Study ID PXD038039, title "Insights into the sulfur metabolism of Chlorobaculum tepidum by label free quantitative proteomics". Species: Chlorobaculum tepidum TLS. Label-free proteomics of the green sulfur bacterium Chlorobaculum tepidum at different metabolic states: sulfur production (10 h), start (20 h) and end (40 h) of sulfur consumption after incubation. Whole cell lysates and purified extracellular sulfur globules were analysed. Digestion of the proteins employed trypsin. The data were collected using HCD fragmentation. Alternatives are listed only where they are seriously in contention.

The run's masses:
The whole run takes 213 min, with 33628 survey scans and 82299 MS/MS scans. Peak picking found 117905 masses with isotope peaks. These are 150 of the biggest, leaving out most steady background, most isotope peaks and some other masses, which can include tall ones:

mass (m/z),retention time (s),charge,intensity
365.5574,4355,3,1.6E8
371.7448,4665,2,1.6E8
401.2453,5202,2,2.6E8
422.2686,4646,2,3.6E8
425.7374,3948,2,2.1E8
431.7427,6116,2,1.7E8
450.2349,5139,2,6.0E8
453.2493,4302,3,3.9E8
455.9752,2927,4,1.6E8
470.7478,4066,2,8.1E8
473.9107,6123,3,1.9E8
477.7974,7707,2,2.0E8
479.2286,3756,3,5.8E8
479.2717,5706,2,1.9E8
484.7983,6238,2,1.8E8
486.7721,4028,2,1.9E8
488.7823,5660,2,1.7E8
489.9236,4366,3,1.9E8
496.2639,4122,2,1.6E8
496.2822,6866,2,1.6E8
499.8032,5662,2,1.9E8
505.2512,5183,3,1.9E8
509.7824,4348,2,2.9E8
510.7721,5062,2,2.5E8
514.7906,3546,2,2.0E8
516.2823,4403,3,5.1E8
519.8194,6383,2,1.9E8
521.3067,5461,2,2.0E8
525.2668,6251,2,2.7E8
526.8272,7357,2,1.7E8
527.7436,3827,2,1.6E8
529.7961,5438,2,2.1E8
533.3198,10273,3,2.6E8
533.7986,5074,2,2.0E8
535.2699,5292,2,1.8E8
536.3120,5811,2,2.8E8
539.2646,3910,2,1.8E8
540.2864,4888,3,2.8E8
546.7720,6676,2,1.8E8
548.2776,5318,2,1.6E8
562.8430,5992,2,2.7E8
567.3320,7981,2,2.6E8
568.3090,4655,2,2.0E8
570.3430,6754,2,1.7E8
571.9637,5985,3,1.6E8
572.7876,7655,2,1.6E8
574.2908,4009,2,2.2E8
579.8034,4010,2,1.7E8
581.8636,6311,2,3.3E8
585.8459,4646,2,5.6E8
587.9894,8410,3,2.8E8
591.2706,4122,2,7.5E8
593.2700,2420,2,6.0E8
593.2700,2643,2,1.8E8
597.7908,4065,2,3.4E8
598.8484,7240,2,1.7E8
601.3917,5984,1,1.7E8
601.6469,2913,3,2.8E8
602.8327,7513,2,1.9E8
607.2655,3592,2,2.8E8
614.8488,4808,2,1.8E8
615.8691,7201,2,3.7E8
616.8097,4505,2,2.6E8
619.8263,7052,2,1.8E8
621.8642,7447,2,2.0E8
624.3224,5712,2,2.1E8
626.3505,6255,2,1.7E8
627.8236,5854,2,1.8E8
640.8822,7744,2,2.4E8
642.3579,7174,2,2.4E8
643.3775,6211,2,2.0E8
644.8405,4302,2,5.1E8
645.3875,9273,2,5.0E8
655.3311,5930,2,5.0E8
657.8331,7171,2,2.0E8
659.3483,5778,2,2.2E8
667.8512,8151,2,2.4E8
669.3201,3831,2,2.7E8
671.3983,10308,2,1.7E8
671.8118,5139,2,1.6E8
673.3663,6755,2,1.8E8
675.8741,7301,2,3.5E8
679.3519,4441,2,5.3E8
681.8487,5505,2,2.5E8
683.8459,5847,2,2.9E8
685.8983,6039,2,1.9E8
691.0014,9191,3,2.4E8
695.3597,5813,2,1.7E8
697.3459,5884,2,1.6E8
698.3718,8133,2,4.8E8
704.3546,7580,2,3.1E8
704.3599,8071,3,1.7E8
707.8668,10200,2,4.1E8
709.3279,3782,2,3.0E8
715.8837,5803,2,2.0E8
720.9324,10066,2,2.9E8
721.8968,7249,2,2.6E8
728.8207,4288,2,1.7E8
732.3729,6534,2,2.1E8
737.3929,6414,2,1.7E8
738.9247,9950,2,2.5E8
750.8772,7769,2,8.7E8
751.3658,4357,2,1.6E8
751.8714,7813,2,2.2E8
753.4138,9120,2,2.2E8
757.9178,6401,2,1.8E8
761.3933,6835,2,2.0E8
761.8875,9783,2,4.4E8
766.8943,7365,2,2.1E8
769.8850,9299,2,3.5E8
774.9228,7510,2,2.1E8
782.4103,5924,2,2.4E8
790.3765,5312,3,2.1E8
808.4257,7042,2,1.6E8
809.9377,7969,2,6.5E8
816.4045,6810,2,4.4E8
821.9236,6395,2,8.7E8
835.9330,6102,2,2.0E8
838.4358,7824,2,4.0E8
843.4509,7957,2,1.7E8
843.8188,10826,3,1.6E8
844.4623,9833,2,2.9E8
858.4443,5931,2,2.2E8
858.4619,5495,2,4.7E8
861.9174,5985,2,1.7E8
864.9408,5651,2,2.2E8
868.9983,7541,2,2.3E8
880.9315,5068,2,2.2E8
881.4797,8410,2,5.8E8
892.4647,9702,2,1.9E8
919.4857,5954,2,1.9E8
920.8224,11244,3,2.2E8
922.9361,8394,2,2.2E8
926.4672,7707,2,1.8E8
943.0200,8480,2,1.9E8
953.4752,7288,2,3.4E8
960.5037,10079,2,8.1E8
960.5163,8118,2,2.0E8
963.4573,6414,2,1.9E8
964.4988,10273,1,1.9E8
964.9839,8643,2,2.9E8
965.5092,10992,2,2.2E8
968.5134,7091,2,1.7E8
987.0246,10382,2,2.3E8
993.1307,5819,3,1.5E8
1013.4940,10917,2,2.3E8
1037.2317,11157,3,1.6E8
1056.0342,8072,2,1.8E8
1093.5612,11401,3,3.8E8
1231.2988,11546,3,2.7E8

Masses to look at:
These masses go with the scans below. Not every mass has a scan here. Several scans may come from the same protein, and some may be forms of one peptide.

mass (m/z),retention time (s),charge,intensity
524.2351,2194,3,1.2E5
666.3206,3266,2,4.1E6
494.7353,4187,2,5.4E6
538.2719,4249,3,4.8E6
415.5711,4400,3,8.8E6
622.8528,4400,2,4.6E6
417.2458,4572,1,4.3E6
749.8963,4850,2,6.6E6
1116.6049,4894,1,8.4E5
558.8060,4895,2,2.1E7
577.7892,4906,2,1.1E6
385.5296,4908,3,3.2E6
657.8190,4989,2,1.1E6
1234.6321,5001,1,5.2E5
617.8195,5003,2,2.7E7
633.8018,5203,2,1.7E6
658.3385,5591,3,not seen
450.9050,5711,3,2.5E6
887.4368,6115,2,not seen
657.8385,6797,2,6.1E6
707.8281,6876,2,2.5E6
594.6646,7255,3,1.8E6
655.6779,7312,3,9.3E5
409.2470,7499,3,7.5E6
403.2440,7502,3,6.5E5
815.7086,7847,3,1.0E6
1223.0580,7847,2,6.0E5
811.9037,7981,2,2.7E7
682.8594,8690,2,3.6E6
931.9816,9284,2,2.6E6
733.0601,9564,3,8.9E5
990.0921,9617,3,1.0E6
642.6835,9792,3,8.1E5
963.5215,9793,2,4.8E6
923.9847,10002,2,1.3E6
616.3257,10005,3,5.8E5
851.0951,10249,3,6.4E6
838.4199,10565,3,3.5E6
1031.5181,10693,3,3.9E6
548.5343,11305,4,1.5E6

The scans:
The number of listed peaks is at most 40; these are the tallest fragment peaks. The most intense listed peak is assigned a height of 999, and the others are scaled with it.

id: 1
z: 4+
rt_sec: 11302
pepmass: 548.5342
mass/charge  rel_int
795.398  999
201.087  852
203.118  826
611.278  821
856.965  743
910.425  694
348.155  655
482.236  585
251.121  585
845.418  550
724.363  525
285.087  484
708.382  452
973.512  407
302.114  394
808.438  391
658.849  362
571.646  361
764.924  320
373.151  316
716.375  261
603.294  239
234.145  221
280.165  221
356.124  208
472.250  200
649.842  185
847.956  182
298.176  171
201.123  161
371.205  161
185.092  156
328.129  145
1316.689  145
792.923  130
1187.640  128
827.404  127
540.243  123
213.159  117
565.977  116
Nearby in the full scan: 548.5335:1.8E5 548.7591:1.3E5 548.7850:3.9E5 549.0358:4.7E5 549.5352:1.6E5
Candidate: AEFMPSLVETLKEIMTHSK (confident, 99%)
Protein: Heterodisulfide reductase, putative (CT0868, Q8KE24)
Fragment ions:
234.145  y2 +SK
371.205  y3 +H
472.250  y4 +T
603.294  y5 +M
716.375  y6 +I
845.418  y7 +E
973.512  y8 +K
1187.640  y10 +TL
1316.689  y11 +E
658.849  y11++
708.382  y12++ +V
764.924  y13++ +L
808.438  y14++ +S
856.965  y15++ +P
571.646  y15+++
201.087  b2 +AE
348.155  b3 +F
827.404  y7-H2O
649.842  y11-H2O++
847.956  y15-H2O++
185.092  internal PS
201.123  internal SL
213.159  internal LV
280.165  internal PSL-H2O
298.176  internal PSL

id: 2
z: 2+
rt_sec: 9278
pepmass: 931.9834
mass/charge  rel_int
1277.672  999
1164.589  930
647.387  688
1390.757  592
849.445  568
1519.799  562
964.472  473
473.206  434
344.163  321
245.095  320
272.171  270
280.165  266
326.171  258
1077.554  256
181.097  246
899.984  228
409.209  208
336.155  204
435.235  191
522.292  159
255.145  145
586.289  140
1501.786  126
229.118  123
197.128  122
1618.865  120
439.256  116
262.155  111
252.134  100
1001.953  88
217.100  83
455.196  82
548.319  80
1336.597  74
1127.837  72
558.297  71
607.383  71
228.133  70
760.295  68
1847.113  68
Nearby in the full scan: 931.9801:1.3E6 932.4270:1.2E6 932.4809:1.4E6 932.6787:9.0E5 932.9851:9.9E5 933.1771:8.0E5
Candidate: M(ox)PVEILSIDSDVLYPR (confident, 99%)
Protein: Homoserine O-acetyltransferase (metXA, Q8KES7)
Fragment ions:
272.171  y2 +PR
435.235  y3 +Y
548.319  y4 +L
647.387  y5 +V
849.445  y7 +SD
964.472  y8 +D
1077.554  y9 +I
1164.589  y10 +S
1277.672  y11 +L
1390.757  y12 +I
1519.799  y13 +E
1618.865  y14 +V
245.095  b2 +M(ox)P
344.163  b3 +V
473.206  b4 +E
586.289  b5 +I
255.145  y2-NH3
1501.786  y13-H2O
181.097  b2-CH4SO
280.165  b3-CH4SO
409.209  b4-CH4SO
455.196  b4-H2O
522.292  b5-CH4SO
217.100  a2
558.297  a5
899.984  p-CH4SO++
197.128  internal PV
229.118  internal VE
326.171  internal PVE
439.256  internal PVEI

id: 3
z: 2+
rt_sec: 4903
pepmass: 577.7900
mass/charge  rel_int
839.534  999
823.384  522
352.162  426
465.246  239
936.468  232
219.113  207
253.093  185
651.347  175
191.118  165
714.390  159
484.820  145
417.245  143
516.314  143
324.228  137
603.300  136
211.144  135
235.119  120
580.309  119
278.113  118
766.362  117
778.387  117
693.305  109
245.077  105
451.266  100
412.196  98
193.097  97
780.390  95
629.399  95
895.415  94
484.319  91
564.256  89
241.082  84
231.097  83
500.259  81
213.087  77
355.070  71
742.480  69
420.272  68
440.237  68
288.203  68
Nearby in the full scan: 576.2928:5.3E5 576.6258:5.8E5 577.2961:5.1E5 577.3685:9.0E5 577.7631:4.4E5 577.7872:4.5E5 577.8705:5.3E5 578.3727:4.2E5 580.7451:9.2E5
Candidate: FAIGYYHQR (confident, 99%)
Protein: CRISPR-associated protein, CT1133 family (CT1133, Q8KDC1)
Fragment ions:
440.237  y3 +HQR
603.300  y4 +Y
766.362  y5 +Y
823.384  y6 +G
412.196  y6++
936.468  y7 +I
219.113  b2 +FA
191.118  a2

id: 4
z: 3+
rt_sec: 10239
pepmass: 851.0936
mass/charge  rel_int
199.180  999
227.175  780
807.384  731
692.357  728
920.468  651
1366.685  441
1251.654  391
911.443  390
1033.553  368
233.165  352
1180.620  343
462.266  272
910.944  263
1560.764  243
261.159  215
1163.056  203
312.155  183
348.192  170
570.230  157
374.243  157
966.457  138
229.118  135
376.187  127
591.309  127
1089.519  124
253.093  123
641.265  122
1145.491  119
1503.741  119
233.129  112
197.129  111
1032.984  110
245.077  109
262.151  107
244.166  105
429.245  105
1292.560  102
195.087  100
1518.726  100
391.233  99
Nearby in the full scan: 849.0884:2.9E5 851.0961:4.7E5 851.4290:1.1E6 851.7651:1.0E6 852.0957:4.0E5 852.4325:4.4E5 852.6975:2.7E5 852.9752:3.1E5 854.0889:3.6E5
Candidate: LLFLDEPYGHDAFLIDTETVSR (confident, 99%)
Protein: Homoserine O-acetyltransferase (metXA, Q8KES7)
Fragment ions:
262.151  y2 +SR
462.266  y4 +TV
591.309  y5 +E
692.357  y6 +T
807.384  y7 +D
920.468  y8 +I
1033.553  y9 +L
1180.620  y10 +F
1251.654  y11 +A
1366.685  y12 +D
1503.741  y13 +H
1560.764  y14 +G
910.944  y16++ +PY
1032.984  y18++ +DE
1089.519  y19++ +L
1163.056  y20++ +F
227.175  b2 +LL
374.243  b3 +F
1518.726  b13
966.457  y17-H2O++
199.180  a2
195.087  internal GH
229.118  internal LD
233.165  internal LF-CO
245.077  internal DE
253.093  internal HD
261.159  internal LF
376.187  internal FLD
570.230  internal PYGHD
641.265  internal PYGHDA
911.443  y16++ iso1

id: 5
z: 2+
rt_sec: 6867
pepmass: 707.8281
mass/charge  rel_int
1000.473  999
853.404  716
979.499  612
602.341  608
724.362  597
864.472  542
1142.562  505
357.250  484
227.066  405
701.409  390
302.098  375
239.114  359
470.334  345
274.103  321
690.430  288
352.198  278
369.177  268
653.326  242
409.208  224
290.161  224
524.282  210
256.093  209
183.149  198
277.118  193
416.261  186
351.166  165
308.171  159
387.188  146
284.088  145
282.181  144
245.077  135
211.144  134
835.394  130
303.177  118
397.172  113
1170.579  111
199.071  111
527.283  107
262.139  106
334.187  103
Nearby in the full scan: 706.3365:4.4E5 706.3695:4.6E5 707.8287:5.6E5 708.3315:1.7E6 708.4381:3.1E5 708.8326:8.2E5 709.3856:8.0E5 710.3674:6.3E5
Candidate: EDGLFEAESYVR (confident, 99%)
Protein: Homoserine O-acetyltransferase (metXA, Q8KES7)
Fragment ions:
524.282  y4
653.326  y5 +E
724.362  y6 +A
853.404  y7 +E
1000.473  y8 +F
1170.579  y10 +GL
245.077  b2 +ED
302.098  b3 +G
835.394  y7-H2O
227.066  b2-H2O
284.088  b3-H2O
397.172  b4-H2O
274.103  a3
Apparently also in the isolation window: SGEYDYVWLQR/2 at m/z 708.33, with y2 303.177, y3 416.261, y4 602.341, y5 701.409, y6 864.472, y7 979.499, y8 1142.562

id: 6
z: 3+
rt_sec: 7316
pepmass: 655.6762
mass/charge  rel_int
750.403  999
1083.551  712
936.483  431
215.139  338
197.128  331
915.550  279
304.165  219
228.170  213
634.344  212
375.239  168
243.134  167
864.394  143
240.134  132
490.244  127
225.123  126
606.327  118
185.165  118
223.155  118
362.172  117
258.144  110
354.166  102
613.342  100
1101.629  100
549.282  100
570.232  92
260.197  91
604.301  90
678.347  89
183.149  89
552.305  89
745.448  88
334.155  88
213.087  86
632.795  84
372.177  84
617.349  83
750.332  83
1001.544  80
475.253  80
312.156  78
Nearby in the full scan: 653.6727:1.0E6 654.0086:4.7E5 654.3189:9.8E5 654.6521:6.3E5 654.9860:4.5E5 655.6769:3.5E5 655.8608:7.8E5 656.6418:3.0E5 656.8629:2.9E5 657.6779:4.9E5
Candidate: KEM(ox)LM(ox)AQWGLKDELLK (fairly confident, 90%)
Protein: Heterodisulfide reductase, putative (CT0868, Q8KE24)
Fragment ions:
260.197  y2 +LK
617.349  y5 +DEL
745.448  y6 +K
915.550  y8 +GL
1101.629  y9 +W
258.144  b2 +KE
864.394  b7
240.134  b2-H2O
634.344  p-CH4SO+++

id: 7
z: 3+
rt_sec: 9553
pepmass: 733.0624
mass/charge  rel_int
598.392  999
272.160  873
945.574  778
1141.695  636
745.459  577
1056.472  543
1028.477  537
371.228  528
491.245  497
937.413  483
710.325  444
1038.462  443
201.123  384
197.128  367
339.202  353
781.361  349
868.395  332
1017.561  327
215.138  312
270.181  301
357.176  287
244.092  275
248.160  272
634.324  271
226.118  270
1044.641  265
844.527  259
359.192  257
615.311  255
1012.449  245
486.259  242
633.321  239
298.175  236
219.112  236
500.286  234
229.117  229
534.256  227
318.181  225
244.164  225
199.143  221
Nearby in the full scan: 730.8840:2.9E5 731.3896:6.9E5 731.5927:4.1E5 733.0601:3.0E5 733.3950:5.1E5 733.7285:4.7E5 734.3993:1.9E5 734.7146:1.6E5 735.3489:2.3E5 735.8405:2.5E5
Candidate: DRFYGAASSTPVTVFPQLLK (fairly confident, 90%)
Protein: CRISPR-associated protein, CT1133 family (CT1133, Q8KDC1)
Fragment ions:
598.392  y5
745.459  y6 +F
844.527  y7 +V
945.574  y8 +T
1044.641  y9 +V
1141.695  y10 +P
710.325  b6
781.361  b7 +A
868.395  b8 +S
1056.472  b10 +ST
937.413  b9-H2O
1038.462  b10-H2O
1028.477  a10
197.128  internal PV
201.123  internal VT
226.118  internal PQ
298.175  internal TPV
339.202  internal PQL

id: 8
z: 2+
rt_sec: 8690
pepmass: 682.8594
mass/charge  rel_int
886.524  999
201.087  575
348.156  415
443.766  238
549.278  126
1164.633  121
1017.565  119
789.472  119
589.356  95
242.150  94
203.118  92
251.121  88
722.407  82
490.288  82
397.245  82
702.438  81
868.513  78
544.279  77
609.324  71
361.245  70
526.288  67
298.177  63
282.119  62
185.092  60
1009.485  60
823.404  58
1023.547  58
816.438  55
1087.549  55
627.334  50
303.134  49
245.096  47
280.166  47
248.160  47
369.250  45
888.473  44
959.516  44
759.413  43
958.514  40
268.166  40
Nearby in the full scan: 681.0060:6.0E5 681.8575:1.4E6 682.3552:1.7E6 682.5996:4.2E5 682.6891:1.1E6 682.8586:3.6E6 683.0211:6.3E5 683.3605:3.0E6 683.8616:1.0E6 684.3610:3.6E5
Relative to scan 1, the neutral mass is about 826.40 Da lighter. The peaks in common include scan 1's b2 and b3. Shifted by that mass, divided by the ion's charge: scan 1's y10 to 361.245 (y3 here), y11 to 490.288 (y4 here), y15++ to 443.766 (y8++ here).
Candidate: AEFMPSLVETLK (confident, 99%)
Protein: Heterodisulfide reductase, putative (CT0868, Q8KE24)
Fragment ions:
361.245  y3 +TLK
490.288  y4 +E
589.356  y5 +V
702.438  y6 +L
789.472  y7 +S
886.524  y8 +P
443.766  y8++
1017.565  y9 +M
1164.633  y10 +F
201.087  b2 +AE
348.156  b3 +F
868.513  y8-H2O
185.092  internal PS
280.166  internal PSL-H2O
298.177  internal PSL
397.245  internal PSLV
526.288  internal PSLVE
627.334  internal PSLVET
Apparently also in the isolation window: SGHPGLPLGAAPM(ox)AYTLFTK/3 at m/z 682.36, with y2 248.160, b3 282.119, b6 549.278, b8 759.413, b9 816.438, b11 958.514, y9 1087.549

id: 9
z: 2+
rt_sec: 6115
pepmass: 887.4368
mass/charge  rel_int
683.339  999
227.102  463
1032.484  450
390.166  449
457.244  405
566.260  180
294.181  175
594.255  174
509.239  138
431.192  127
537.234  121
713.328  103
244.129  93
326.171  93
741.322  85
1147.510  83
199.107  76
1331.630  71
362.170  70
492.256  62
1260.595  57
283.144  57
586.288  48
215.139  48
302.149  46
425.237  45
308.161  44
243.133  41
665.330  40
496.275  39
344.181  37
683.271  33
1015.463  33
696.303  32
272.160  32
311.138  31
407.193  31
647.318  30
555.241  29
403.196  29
Candidate: EITVALDPTNNNPGYR (fairly confident, 90%)
Protein: CRISPR-associated protein, CT1133 family (CT1133, Q8KDC1)
Fragment ions:
492.256  y4
1032.484  y9
1147.510  y10 +D
1260.595  y11 +L
1331.630  y12 +A
243.133  b2 +EI
344.181  b3 +T
1015.463  y9-NH3
326.171  b3-H2O
425.237  b4-H2O
496.275  b5-H2O
215.139  a2
272.160  internal TVA

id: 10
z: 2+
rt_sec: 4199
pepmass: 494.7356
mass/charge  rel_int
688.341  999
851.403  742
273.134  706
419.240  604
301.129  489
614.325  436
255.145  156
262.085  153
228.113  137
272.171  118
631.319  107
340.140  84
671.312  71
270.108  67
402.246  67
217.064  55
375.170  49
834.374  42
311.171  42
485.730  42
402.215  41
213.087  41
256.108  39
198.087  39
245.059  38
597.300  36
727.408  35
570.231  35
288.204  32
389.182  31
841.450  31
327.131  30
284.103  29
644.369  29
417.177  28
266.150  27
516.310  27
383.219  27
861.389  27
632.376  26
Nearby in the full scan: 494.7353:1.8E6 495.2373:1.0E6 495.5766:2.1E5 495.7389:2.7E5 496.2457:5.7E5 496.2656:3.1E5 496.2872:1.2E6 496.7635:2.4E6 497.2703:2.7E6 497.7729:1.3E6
Candidate: HYGPDFPR (confident, 99%)
Protein: Homoserine O-acetyltransferase (metXA, Q8KES7)
Fragment ions:
272.171  y2 +PR
419.240  y3 +F
631.319  y5 +PD
688.341  y6 +G
851.403  y7 +Y
301.129  b2 +HY
570.231  b5 +GPD
255.145  y2-NH3
402.215  y3-NH3
671.312  y6-NH3
834.374  y7-NH3
340.140  b3-H2O
273.134  a2
485.730  p-H2O++
213.087  internal PD
270.108  internal GPD
417.177  internal GPDF
Apparently also in the isolation window: M(ox)NIPDNLR/2 at m/z 494.75, with b2 262.085, y2 288.204, b3 375.170, y3 402.246, y5 614.325, y6 727.408, y7 841.450

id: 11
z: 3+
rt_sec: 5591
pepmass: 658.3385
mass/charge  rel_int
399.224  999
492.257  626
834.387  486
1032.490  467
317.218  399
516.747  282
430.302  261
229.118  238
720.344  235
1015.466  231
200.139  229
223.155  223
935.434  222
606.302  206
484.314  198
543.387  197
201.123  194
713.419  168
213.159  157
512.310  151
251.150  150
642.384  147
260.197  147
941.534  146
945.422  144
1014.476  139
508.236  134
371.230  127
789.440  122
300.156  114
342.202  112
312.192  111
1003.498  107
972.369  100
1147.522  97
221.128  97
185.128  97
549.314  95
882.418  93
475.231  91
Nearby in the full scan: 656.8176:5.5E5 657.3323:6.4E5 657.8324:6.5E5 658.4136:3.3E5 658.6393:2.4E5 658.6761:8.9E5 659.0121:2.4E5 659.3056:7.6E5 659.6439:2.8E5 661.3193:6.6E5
Compared with scan 9, this peptide measures about 199.13 Da heavier. Recurring here: that scan's y4, y9 and y10.
Candidate: AKEITVALDPTNNNPGYR (confident, 99%)
Protein: CRISPR-associated protein, CT1133 family (CT1133, Q8KDC1)
Fragment ions:
492.257  y4
606.302  y5 +N
720.344  y6 +N
834.387  y7 +N
935.434  y8 +T
1032.490  y9 +P
516.747  y9++
1147.522  y10 +D
200.139  b2 +AK
642.384  b6
713.419  b7 +A
941.534  b9 +LD
475.231  y4-NH3
1014.476  y9-H2O
1015.466  y9-NH3
508.236  y9-NH3++
185.128  internal AL
201.123  internal TV
229.118  internal LD
300.156  internal ALD
371.230  internal KEI
399.224  internal VALD

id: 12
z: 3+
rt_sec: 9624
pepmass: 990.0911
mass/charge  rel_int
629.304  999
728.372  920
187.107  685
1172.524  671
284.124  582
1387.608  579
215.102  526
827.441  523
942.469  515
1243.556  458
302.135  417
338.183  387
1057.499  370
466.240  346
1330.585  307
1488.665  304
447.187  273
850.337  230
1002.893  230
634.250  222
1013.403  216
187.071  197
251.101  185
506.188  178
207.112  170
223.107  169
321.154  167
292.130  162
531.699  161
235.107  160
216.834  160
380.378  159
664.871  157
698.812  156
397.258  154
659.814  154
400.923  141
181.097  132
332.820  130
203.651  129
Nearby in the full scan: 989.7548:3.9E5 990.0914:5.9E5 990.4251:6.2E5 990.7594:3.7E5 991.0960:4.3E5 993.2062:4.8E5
Candidate: no peptide assigned
A peptide near this m/z would explain some peaks: DVSYFGDADQFSFTGSADDDVVYQYR/3 at m/z 989.76, with b2 215.102, b3 302.135, y2 338.183, y3 466.240, y4 629.304, y5 728.372, y6 827.441, y7 942.469, y8 1057.499, y9 1172.524, y10 1243.556, y11 1330.585, y12 1387.608, y13 1488.665

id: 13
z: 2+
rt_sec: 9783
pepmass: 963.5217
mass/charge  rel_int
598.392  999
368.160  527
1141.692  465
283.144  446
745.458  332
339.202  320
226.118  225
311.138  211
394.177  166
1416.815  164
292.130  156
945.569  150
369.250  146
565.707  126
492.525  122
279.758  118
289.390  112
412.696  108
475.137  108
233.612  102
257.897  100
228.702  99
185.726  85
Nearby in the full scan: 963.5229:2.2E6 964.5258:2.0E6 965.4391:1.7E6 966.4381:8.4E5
Relative to scan 7, the neutral mass is about 271.14 Da lighter. The peaks in common include scan 7's y5, y6, y8 and y10.
Candidate: FYGAASSTPVTVFPQLLK (fairly confident, 90%)
Protein: CRISPR-associated protein, CT1133 family (CT1133, Q8KDC1)
Fragment ions:
598.392  y5
745.458  y6 +F
945.569  y8 +TV
1141.692  y10 +PV
1416.815  y13 +SST
311.138  b2 +FY
368.160  b3 +G
283.144  a2
226.118  internal PQ
292.130  internal YGA
339.202  internal PQL

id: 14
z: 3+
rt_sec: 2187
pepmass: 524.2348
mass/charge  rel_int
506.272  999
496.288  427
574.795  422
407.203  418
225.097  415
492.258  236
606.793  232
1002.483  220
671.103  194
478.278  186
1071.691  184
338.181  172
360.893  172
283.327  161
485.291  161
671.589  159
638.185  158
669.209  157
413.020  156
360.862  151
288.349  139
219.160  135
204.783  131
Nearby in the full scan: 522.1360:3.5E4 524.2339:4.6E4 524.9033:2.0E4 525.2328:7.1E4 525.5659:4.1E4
Candidate: unknown

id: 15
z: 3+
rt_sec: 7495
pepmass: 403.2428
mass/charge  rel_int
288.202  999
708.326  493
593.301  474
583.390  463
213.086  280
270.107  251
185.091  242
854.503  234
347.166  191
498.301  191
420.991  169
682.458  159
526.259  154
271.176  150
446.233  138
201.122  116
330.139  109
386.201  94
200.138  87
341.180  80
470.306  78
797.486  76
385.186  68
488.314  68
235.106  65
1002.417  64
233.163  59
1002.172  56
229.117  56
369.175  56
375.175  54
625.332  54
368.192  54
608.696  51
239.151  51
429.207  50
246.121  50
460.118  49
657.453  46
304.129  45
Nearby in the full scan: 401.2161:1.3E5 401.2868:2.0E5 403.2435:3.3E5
Candidate: GAKPGDVLS(-h2o)ILR (leaning, 80%)
Protein: Heterodisulfide reductase, putative (CT0868, Q8KE24), if the peptide is right
Fragment ions:
288.202  y2 +LR
470.306  y4 +S(-h2o)I
583.390  y5 +L
682.458  y6 +V
797.486  y7 +D
854.503  y8 +G
526.259  b6
625.332  b7 +V
271.176  y2-NH3
239.151  b3-H2O
270.107  internal PGD
369.175  internal PGDV

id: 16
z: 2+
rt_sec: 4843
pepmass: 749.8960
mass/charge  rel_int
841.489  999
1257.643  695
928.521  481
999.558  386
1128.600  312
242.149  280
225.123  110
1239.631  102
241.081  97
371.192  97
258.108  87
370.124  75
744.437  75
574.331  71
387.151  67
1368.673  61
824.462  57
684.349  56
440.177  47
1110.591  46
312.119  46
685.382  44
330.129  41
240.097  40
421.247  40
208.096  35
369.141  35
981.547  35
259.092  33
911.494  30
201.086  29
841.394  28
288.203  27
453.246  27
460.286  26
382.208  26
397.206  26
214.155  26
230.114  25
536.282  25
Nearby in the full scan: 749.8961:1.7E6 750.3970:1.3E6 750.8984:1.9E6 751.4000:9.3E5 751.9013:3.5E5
Candidate: IQEEASPGLNATIR (confident, 99%)
Protein: CRISPR-associated protein, CT1133 family (CT1133, Q8KDC1)
Fragment ions:
288.203  y2 +IR
460.286  y4 +AT
574.331  y5 +N
744.437  y7 +GL
841.489  y8 +P
421.247  y8++
928.521  y9 +S
999.558  y10 +A
1128.600  y11 +E
1257.643  y12 +E
242.149  b2 +IQ
371.192  b3 +E
824.462  y8-NH3
911.494  y9-NH3
981.547  y10-H2O
1110.591  y11-H2O
1239.631  y12-H2O
1368.673  y13-NH3
684.349  y13-H2O++
225.123  b2-NH3
214.155  a2
201.086  internal EA
230.114  internal QE-CO
240.097  internal QE-H2O
241.081  internal EE-H2O
258.108  internal QE
259.092  internal EE
312.119  internal EEA-H2O
330.129  internal EEA
369.141  internal QEE-H2O
382.208  internal PGLN
387.151  internal QEE
453.246  internal PGLNA

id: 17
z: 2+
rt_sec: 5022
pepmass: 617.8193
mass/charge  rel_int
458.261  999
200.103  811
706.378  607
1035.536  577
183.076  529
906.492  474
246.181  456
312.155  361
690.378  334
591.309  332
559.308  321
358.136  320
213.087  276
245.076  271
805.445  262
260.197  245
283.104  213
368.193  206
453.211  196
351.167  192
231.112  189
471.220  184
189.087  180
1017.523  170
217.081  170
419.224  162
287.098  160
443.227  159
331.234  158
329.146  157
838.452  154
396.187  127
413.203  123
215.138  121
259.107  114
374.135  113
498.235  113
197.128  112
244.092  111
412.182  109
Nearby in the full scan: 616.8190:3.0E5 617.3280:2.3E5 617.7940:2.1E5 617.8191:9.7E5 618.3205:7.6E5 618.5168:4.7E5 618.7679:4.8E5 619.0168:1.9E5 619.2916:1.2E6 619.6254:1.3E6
Candidate: AQETVFTPDVK (confident, 99%)
Protein: Heterodisulfide reductase, putative (CT0868, Q8KE24)
Fragment ions:
246.181  y2 +VK
458.261  y4 +PD
559.308  y5 +T
706.378  y6 +F
805.445  y7 +V
906.492  y8 +T
1035.536  y9 +E
200.103  b2 +AQ
329.146  b3 +E
1017.523  y9-H2O
183.076  b2-NH3
412.182  b4-H2O
213.087  internal PD
312.155  internal PDV
413.203  internal TPDV

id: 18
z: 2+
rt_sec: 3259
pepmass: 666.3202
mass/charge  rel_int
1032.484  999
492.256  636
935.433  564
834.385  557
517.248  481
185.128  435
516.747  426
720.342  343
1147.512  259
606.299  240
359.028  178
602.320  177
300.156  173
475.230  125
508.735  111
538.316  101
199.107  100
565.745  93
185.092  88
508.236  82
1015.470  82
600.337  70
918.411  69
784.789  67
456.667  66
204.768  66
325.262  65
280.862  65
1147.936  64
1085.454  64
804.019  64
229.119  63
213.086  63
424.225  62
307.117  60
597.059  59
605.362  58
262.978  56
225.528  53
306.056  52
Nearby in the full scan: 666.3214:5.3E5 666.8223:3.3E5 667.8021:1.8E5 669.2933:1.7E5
Relative to scan 9, this peptide measures about 442.23 Da lighter. Recurring here: scan 9's y4, y9 and y10.
Candidate: ALDPTNNNPGYR (confident, 99%)
Protein: CRISPR-associated protein, CT1133 family (CT1133, Q8KDC1)
Fragment ions:
492.256  y4
606.299  y5 +N
720.342  y6 +N
834.385  y7 +N
935.433  y8 +T
1032.484  y9 +P
516.747  y9++
1147.512  y10 +D
185.128  b2 +AL
300.156  b3 +D
475.230  y4-NH3
918.411  y8-NH3
508.236  y9-NH3++
565.745  y10-NH3++
185.092  internal DP-CO
199.107  internal PT
213.086  internal DP
229.119  internal LD
517.248  y9++ iso1

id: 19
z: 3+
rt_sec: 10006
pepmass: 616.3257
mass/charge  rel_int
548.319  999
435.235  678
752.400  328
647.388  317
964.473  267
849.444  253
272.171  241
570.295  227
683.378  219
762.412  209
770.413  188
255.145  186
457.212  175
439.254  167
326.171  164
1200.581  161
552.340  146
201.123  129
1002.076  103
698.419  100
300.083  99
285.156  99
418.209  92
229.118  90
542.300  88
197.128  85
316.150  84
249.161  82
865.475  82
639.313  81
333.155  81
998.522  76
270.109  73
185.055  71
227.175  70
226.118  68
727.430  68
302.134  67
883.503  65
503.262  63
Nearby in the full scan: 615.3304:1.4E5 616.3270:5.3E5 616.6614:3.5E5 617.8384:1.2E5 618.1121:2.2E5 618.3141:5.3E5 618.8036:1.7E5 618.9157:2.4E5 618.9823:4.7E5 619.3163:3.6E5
Relative to scan 2, the neutral mass is about 16.00 Da lighter. Recurring here: that scan's y2, y3, y4, y5, y7 and y8. Moved by the same mass: that scan's b4 to 457.212, b5 to 570.295.
Candidate: MPVEILSIDSDVLYPR (confident, 98%)
Protein: Homoserine O-acetyltransferase (metXA, Q8KES7)
Fragment ions:
272.171  y2 +PR
435.235  y3 +Y
548.319  y4 +L
647.388  y5 +V
762.412  y6 +D
849.444  y7 +S
964.473  y8 +D
457.212  b4
570.295  b5 +I
683.378  b6 +L
770.413  b7 +S
883.503  b8 +I
998.522  b9 +D
1200.581  b11 +SD
255.145  y2-NH3
418.209  y3-NH3
752.400  b7-H2O
542.300  a5
197.128  internal PV
201.123  internal LS
227.175  internal IL
229.118  internal VE
302.134  internal SDV
316.150  internal SID
326.171  internal PVE
439.254  internal PVEI
552.340  internal PVEIL

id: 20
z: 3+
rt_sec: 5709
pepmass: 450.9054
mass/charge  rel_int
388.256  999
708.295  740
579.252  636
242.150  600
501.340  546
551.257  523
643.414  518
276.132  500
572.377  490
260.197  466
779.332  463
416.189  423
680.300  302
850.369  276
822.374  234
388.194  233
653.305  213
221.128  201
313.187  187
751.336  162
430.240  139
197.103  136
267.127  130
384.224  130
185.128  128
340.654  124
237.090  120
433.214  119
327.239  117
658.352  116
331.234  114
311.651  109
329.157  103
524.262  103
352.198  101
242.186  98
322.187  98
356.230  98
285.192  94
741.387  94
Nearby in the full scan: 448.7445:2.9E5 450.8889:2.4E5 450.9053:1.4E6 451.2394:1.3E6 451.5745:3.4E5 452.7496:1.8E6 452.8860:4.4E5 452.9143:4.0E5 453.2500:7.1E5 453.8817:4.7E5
Candidate: GRDSYEAALGALK (confident, 99%)
Protein: Homoserine O-acetyltransferase (metXA, Q8KES7)
Fragment ions:
260.197  y2 +LK
331.234  y3 +A
388.256  y4 +G
501.340  y5 +L
572.377  y6 +A
643.414  y7 +A
329.157  b3 +GRD
416.189  b4 +S
579.252  b5 +Y
708.295  b6 +E
779.332  b7 +A
850.369  b8 +A
242.186  y2-H2O
197.103  b2-NH3
388.194  a4
551.257  a5
680.300  a6
751.336  a7
822.374  a8
185.128  internal AL
242.150  internal ALG
313.187  internal AALG

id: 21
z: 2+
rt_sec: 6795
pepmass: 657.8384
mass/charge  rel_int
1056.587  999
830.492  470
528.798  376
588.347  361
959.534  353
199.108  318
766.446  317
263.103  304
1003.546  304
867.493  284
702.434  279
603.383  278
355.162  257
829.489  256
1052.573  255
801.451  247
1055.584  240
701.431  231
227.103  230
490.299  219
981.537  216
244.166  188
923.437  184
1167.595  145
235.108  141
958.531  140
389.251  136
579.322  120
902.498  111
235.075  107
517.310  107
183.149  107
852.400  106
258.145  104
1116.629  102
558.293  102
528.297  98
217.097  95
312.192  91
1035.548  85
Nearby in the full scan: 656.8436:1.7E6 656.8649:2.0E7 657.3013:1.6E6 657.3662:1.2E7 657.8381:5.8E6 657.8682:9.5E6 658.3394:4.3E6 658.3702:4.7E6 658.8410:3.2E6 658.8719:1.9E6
Candidate: FDANTYITLTR (confident, 99%)
Protein: Homoserine O-acetyltransferase (metXA, Q8KES7)
Fragment ions:
389.251  y3 +LTR
490.299  y4 +T
603.383  y5 +I
766.446  y6 +Y
867.493  y7 +T
981.537  y8 +N
1052.573  y9 +A
1167.595  y10 +D
263.103  b2 +FD
1035.548  y9-NH3
235.108  a2
Apparently also in the isolation window: GVTPEQIAQTLR/2 at m/z 656.86, with b3 258.145, y4 517.310, y5 588.347, y6 701.431, y7 829.489, y8 958.531, y9 1055.584

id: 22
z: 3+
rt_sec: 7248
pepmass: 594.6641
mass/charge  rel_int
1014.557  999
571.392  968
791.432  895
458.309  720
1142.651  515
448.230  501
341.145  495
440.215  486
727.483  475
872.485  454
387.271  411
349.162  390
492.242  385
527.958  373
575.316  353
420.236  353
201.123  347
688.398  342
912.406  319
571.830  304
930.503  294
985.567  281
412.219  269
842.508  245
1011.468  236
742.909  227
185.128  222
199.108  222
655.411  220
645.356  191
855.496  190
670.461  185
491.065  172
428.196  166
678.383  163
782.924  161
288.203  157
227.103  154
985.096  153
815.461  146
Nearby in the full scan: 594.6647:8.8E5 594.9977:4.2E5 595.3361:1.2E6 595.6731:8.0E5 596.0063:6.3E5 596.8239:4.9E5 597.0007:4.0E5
Candidate: SLPENVKGDDGVLAVIR (confident, 99%)
Protein: CRISPR-associated protein, CT1133 family (CT1133, Q8KDC1)
Fragment ions:
288.203  y2 +IR
387.271  y3 +V
458.309  y4 +A
571.392  y5 +L
670.461  y6 +V
727.483  y7 +G
842.508  y8 +D
1014.557  y10 +GD
1142.651  y11 +K
571.830  y11++
678.383  y13++ +NV
742.909  y14++ +E
791.432  y15++ +P
527.958  y15+++
201.123  b2 +SL
782.924  y15-NH3++
185.128  internal LA
199.108  internal PE-CO
227.103  internal PE
341.145  internal PEN
440.215  internal PENV

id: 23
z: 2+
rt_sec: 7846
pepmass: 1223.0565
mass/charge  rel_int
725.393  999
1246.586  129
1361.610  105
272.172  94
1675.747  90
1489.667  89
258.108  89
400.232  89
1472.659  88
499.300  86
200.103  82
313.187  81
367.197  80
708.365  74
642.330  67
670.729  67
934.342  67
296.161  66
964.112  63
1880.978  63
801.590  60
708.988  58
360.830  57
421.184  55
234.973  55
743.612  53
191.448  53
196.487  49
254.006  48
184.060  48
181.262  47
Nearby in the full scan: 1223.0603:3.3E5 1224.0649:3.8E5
Candidate: QAIAADAEWQDGWYDPEVQPR (confident, 99%)
Protein: Homoserine O-acetyltransferase (metXA, Q8KES7)
Fragment ions:
272.172  y2 +PR
400.232  y3 +Q
499.300  y4 +V
725.393  y6 +PE
1246.586  y10
1361.610  y11 +D
1489.667  y12 +Q
1675.747  y13 +W
200.103  b2 +QA
313.187  b3 +I
708.365  y6-NH3
296.161  b3-NH3
367.197  b4-NH3
258.108  internal AAD

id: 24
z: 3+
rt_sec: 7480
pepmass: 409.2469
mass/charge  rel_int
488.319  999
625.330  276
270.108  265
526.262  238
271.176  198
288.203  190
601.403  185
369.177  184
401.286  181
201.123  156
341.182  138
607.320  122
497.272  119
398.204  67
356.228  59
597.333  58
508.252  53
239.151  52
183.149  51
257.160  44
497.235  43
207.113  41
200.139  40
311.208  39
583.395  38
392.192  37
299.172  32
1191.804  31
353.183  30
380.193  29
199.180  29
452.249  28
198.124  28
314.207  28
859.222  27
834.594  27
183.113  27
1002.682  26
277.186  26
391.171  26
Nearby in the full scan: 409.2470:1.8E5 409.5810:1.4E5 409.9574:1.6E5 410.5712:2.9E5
Candidate: GAKPGDVLSILR (confident, 99%)
Protein: Heterodisulfide reductase, putative (CT0868, Q8KE24)
Fragment ions:
288.203  y2 +LR
401.286  y3 +I
488.319  y4 +S
601.403  y5 +L
257.160  b3 +GAK
526.262  b6 +PGD
625.330  b7 +V
271.176  y2-NH3
583.395  y5-H2O
239.151  b3-H2O
508.252  b6-H2O
607.320  b7-H2O
597.333  a7
183.113  internal LS-H2O
200.139  internal AK
201.123  internal LS
270.108  internal PGD
314.207  internal LSI
369.177  internal PGDV
398.204  internal KPGD

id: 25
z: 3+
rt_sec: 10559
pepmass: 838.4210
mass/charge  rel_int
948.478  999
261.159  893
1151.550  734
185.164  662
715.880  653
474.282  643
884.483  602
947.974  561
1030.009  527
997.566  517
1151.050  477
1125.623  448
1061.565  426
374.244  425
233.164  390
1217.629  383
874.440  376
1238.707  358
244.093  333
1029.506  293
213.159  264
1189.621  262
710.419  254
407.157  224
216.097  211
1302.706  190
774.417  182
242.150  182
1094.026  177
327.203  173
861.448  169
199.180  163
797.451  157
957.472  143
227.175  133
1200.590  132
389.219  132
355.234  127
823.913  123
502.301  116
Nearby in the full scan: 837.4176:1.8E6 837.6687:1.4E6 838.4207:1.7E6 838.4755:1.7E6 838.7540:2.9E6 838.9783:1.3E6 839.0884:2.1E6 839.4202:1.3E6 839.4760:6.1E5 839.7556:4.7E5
Candidate: IVNEYFTTDGRPAAFIEDWLR (confident, 99%)
Protein: Uncharacterized protein (CT0959, Q8KDT5)
Fragment ions:
474.282  y3 +WLR
1217.629  y10
715.880  y12++ +GR
823.913  y14++ +TD
874.440  y15++ +T
947.974  y16++ +F
1029.506  y17++ +Y
1094.026  y18++ +E
1151.050  y19++ +N
1200.590  y20++ +V
213.159  b2 +IV
327.203  b3 +N
185.164  a2
407.157  internal NEY
948.478  y16++ iso1
1030.009  y17++ iso1
1151.550  y19++ iso1

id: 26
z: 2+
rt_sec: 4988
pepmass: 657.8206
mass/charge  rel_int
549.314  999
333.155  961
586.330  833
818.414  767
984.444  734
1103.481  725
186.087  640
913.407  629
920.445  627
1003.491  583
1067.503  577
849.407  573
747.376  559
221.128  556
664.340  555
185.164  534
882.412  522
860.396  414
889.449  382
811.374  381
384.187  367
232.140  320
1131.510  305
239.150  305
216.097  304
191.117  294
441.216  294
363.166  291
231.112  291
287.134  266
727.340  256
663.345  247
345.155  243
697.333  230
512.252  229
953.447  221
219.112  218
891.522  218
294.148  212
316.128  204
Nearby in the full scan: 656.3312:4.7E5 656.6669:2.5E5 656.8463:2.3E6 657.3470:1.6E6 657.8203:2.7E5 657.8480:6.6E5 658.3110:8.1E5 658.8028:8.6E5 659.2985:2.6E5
Candidate: IVNEYFTTDGR (doubtful, 35%)
Protein: Uncharacterized protein (CT0959, Q8KDT5), if the peptide is right
Fragment ions:
232.140  y2 +GR
849.407  b7-H2O
185.164  a2

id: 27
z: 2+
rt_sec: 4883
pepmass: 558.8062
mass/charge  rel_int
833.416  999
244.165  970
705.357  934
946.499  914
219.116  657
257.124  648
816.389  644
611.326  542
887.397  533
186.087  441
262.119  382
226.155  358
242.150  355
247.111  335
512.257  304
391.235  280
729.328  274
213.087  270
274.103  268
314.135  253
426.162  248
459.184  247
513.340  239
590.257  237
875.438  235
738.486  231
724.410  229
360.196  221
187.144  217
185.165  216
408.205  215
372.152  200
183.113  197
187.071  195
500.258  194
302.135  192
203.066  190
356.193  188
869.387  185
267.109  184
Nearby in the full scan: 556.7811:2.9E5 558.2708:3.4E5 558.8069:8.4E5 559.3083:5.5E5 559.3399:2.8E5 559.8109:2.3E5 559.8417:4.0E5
Candidate: AVIQENAFPK (confident, 99%)
Protein: Heterodisulfide reductase, putative (CT0868, Q8KE24)
Fragment ions:
244.165  y2 +PK
391.235  y3 +F
705.357  y6 +ENA
833.416  y7 +Q
946.499  y8 +I
226.155  y2-H2O
816.389  y7-NH3
408.205  y7-H2O++
372.152  internal QEN
Apparently also in the isolation window: M(ox)VLPDTLGTGGDSHTR/3 at m/z 558.27, with b2 247.111, b3 360.196, y4 500.258, y7 729.328, y9 887.397

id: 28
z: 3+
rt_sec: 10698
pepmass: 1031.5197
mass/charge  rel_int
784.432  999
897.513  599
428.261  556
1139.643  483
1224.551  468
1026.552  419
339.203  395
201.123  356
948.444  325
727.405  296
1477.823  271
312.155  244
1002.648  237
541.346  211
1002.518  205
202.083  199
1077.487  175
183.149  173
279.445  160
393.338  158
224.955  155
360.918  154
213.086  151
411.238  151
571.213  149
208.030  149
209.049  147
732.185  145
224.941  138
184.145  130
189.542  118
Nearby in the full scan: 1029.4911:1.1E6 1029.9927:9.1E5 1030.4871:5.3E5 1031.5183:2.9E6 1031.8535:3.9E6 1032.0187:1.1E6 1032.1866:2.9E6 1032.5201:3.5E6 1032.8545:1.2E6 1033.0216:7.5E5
Candidate: SIISDTTQYFESNEPLQLELGGELPGVR (fairly confident, 90%)
Protein: Homoserine O-acetyltransferase (metXA, Q8KES7)
Fragment ions:
428.261  y4
541.346  y5 +L
727.405  y7 +GE
784.432  y8 +G
897.513  y9 +L
1026.552  y10 +E
1139.643  y11 +L
1477.823  y14 +PLQ
201.123  b2 +SI
411.238  y4-NH3
202.083  internal SN
339.203  internal PLQ

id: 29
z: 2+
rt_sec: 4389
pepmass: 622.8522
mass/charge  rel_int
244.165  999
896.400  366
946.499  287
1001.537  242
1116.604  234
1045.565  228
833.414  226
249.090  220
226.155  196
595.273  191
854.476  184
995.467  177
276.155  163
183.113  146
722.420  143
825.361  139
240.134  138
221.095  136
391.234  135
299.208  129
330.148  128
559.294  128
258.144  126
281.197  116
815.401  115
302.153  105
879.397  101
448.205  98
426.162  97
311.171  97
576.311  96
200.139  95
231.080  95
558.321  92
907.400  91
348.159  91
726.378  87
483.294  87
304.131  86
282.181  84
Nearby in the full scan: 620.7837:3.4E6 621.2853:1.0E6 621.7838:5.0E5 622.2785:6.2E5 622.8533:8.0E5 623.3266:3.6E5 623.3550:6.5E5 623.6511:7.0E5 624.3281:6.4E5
Relative to scan 27, this peptide measures about 128.09 Da heavier. The peaks in common include that scan's y2, y3, y7 and y8.
Candidate: KAVIQENAFPK (confident, 99%)
Protein: Heterodisulfide reductase, putative (CT0868, Q8KE24)
Fragment ions:
244.165  y2 +PK
391.234  y3 +F
576.311  y5 +NA
833.414  y7 +QE
946.499  y8 +I
1045.565  y9 +V
1116.604  y10 +A
200.139  b2 +KA
299.208  b3 +V
854.476  b8
1001.537  b9 +F
226.155  y2-H2O
815.401  y7-H2O
183.113  b2-NH3
281.197  b3-H2O
282.181  b3-NH3
Apparently also in the isolation window: M(ox)TVATEFGDEK/2 at m/z 622.28, with b2 249.090, y2 276.155, b3 348.159, y4 448.205, y5 595.273, y7 825.361, y8 896.400, y9 995.467

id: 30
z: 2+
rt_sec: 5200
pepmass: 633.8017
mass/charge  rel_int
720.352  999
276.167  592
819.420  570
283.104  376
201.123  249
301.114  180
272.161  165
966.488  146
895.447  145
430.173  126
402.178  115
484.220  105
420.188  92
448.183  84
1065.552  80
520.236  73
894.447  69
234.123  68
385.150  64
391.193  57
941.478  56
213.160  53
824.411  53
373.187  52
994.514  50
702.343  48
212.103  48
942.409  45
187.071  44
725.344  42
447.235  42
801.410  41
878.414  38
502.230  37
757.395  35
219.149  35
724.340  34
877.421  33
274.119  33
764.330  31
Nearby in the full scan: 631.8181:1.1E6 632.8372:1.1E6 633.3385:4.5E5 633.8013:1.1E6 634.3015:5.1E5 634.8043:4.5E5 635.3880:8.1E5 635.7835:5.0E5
Candidate: EGNFVSLEDTR (confident, 99%)
Protein: CRISPR-associated protein, CT1133 family (CT1133, Q8KDC1)
Fragment ions:
276.167  y2 +TR
391.193  y3 +D
520.236  y4 +E
720.352  y6 +SL
819.420  y7 +V
966.488  y8 +F
187.071  b2 +EG
301.114  b3 +N
448.183  b4 +F
373.187  y3-H2O
502.230  y4-H2O
702.343  y6-H2O
801.410  y7-H2O
283.104  b3-H2O
430.173  b4-H2O
420.188  a4
201.123  internal SL

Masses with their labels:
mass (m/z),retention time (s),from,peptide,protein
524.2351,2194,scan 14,unassigned,-
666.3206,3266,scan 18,ALDPTNNNPGYR,"CRISPR-associated protein, CT1133 family (Q8KDC1)"
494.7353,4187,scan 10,HYGPDFPR,metXA
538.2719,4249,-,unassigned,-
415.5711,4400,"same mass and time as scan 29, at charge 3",KAVIQENAFPK,"Heterodisulfide reductase, putative (Q8KE24)"
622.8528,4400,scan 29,KAVIQENAFPK,"Heterodisulfide reductase, putative (Q8KE24)"
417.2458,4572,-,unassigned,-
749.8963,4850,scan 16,IQEEASPGLNATIR,"CRISPR-associated protein, CT1133 family (Q8KDC1)"
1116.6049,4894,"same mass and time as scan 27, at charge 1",AVIQENAFPK,"Heterodisulfide reductase, putative (Q8KE24)"
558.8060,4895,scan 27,AVIQENAFPK,"Heterodisulfide reductase, putative (Q8KE24)"
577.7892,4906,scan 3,FAIGYYHQR,"CRISPR-associated protein, CT1133 family (Q8KDC1)"
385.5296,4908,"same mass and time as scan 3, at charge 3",FAIGYYHQR,"CRISPR-associated protein, CT1133 family (Q8KDC1)"
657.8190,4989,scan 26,IVNEYFTTDGR (only a guess),"Uncharacterized protein (Q8KDT5), if the peptide is right"
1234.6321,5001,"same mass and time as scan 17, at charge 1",AQETVFTPDVK,"Heterodisulfide reductase, putative (Q8KE24)"
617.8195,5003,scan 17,AQETVFTPDVK,"Heterodisulfide reductase, putative (Q8KE24)"
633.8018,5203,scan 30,EGNFVSLEDTR,"CRISPR-associated protein, CT1133 family (Q8KDC1)"
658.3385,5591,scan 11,AKEITVALDPTNNNPGYR,"CRISPR-associated protein, CT1133 family (Q8KDC1)"
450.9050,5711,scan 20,GRDSYEAALGALK,metXA
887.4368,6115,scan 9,EITVALDPTNNNPGYR,"CRISPR-associated protein, CT1133 family (Q8KDC1)"
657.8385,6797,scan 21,FDANTYITLTR,metXA
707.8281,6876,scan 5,EDGLFEAESYVR,metXA
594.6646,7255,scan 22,SLPENVKGDDGVLAVIR,"CRISPR-associated protein, CT1133 family (Q8KDC1)"
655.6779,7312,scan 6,KEM(ox)LM(ox)AQWGLKDELLK,"Heterodisulfide reductase, putative (Q8KE24)"
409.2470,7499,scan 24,GAKPGDVLSILR,"Heterodisulfide reductase, putative (Q8KE24)"
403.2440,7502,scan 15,GAKPGDVLS(-h2o)ILR (uncertain),"Heterodisulfide reductase, putative (Q8KE24), if the peptide is right"
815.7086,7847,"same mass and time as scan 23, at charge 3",QAIAADAEWQDGWYDPEVQPR,metXA
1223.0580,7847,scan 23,QAIAADAEWQDGWYDPEVQPR,metXA
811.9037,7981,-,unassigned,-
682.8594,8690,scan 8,AEFMPSLVETLK,"Heterodisulfide reductase, putative (Q8KE24)"
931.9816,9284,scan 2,M(ox)PVEILSIDSDVLYPR,metXA
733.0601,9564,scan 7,DRFYGAASSTPVTVFPQLLK,"CRISPR-associated protein, CT1133 family (Q8KDC1)"
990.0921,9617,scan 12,unassigned,-
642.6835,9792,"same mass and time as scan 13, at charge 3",FYGAASSTPVTVFPQLLK,"CRISPR-associated protein, CT1133 family (Q8KDC1)"
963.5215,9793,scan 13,FYGAASSTPVTVFPQLLK,"CRISPR-associated protein, CT1133 family (Q8KDC1)"
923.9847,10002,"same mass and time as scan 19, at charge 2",MPVEILSIDSDVLYPR,metXA
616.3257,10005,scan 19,MPVEILSIDSDVLYPR,metXA
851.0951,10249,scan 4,LLFLDEPYGHDAFLIDTETVSR,metXA
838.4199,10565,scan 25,IVNEYFTTDGRPAAFIEDWLR,Uncharacterized protein (Q8KDT5)
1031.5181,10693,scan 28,SIISDTTQYFESNEPLQLELGGELPGVR,metXA
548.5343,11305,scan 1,AEFMPSLVETLKEIMTHSK,"Heterodisulfide reductase, putative (Q8KE24)"

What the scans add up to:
- Scans 1, 6, 8, 17, 24, 27 and 29: 7 peptides of Heterodisulfide reductase, putative (CT0868, Q8KE24). These scans cover residues 2-12, 50-65, 85-107 and 194-212 of its 391 residues. Scan 15 may belong here too.
- Scans 2, 4, 5, 10, 19, 20, 21, 23 and 28: 8 peptides of Homoserine O-acetyltransferase (metXA, Q8KES7). These scans cover residues 8-35, 110-117, 188-208, 238-249, 259-269, 279-307 and 322-343 of its 356 residues.
- Scans 3, 7, 9, 11, 13, 16, 18, 22 and 30: 9 peptides of CRISPR-associated protein, CT1133 family (CT1133, Q8KDC1). These scans cover residues 59-69, 136-152, 470-487, 498-531 and 576-584 of its 597 residues.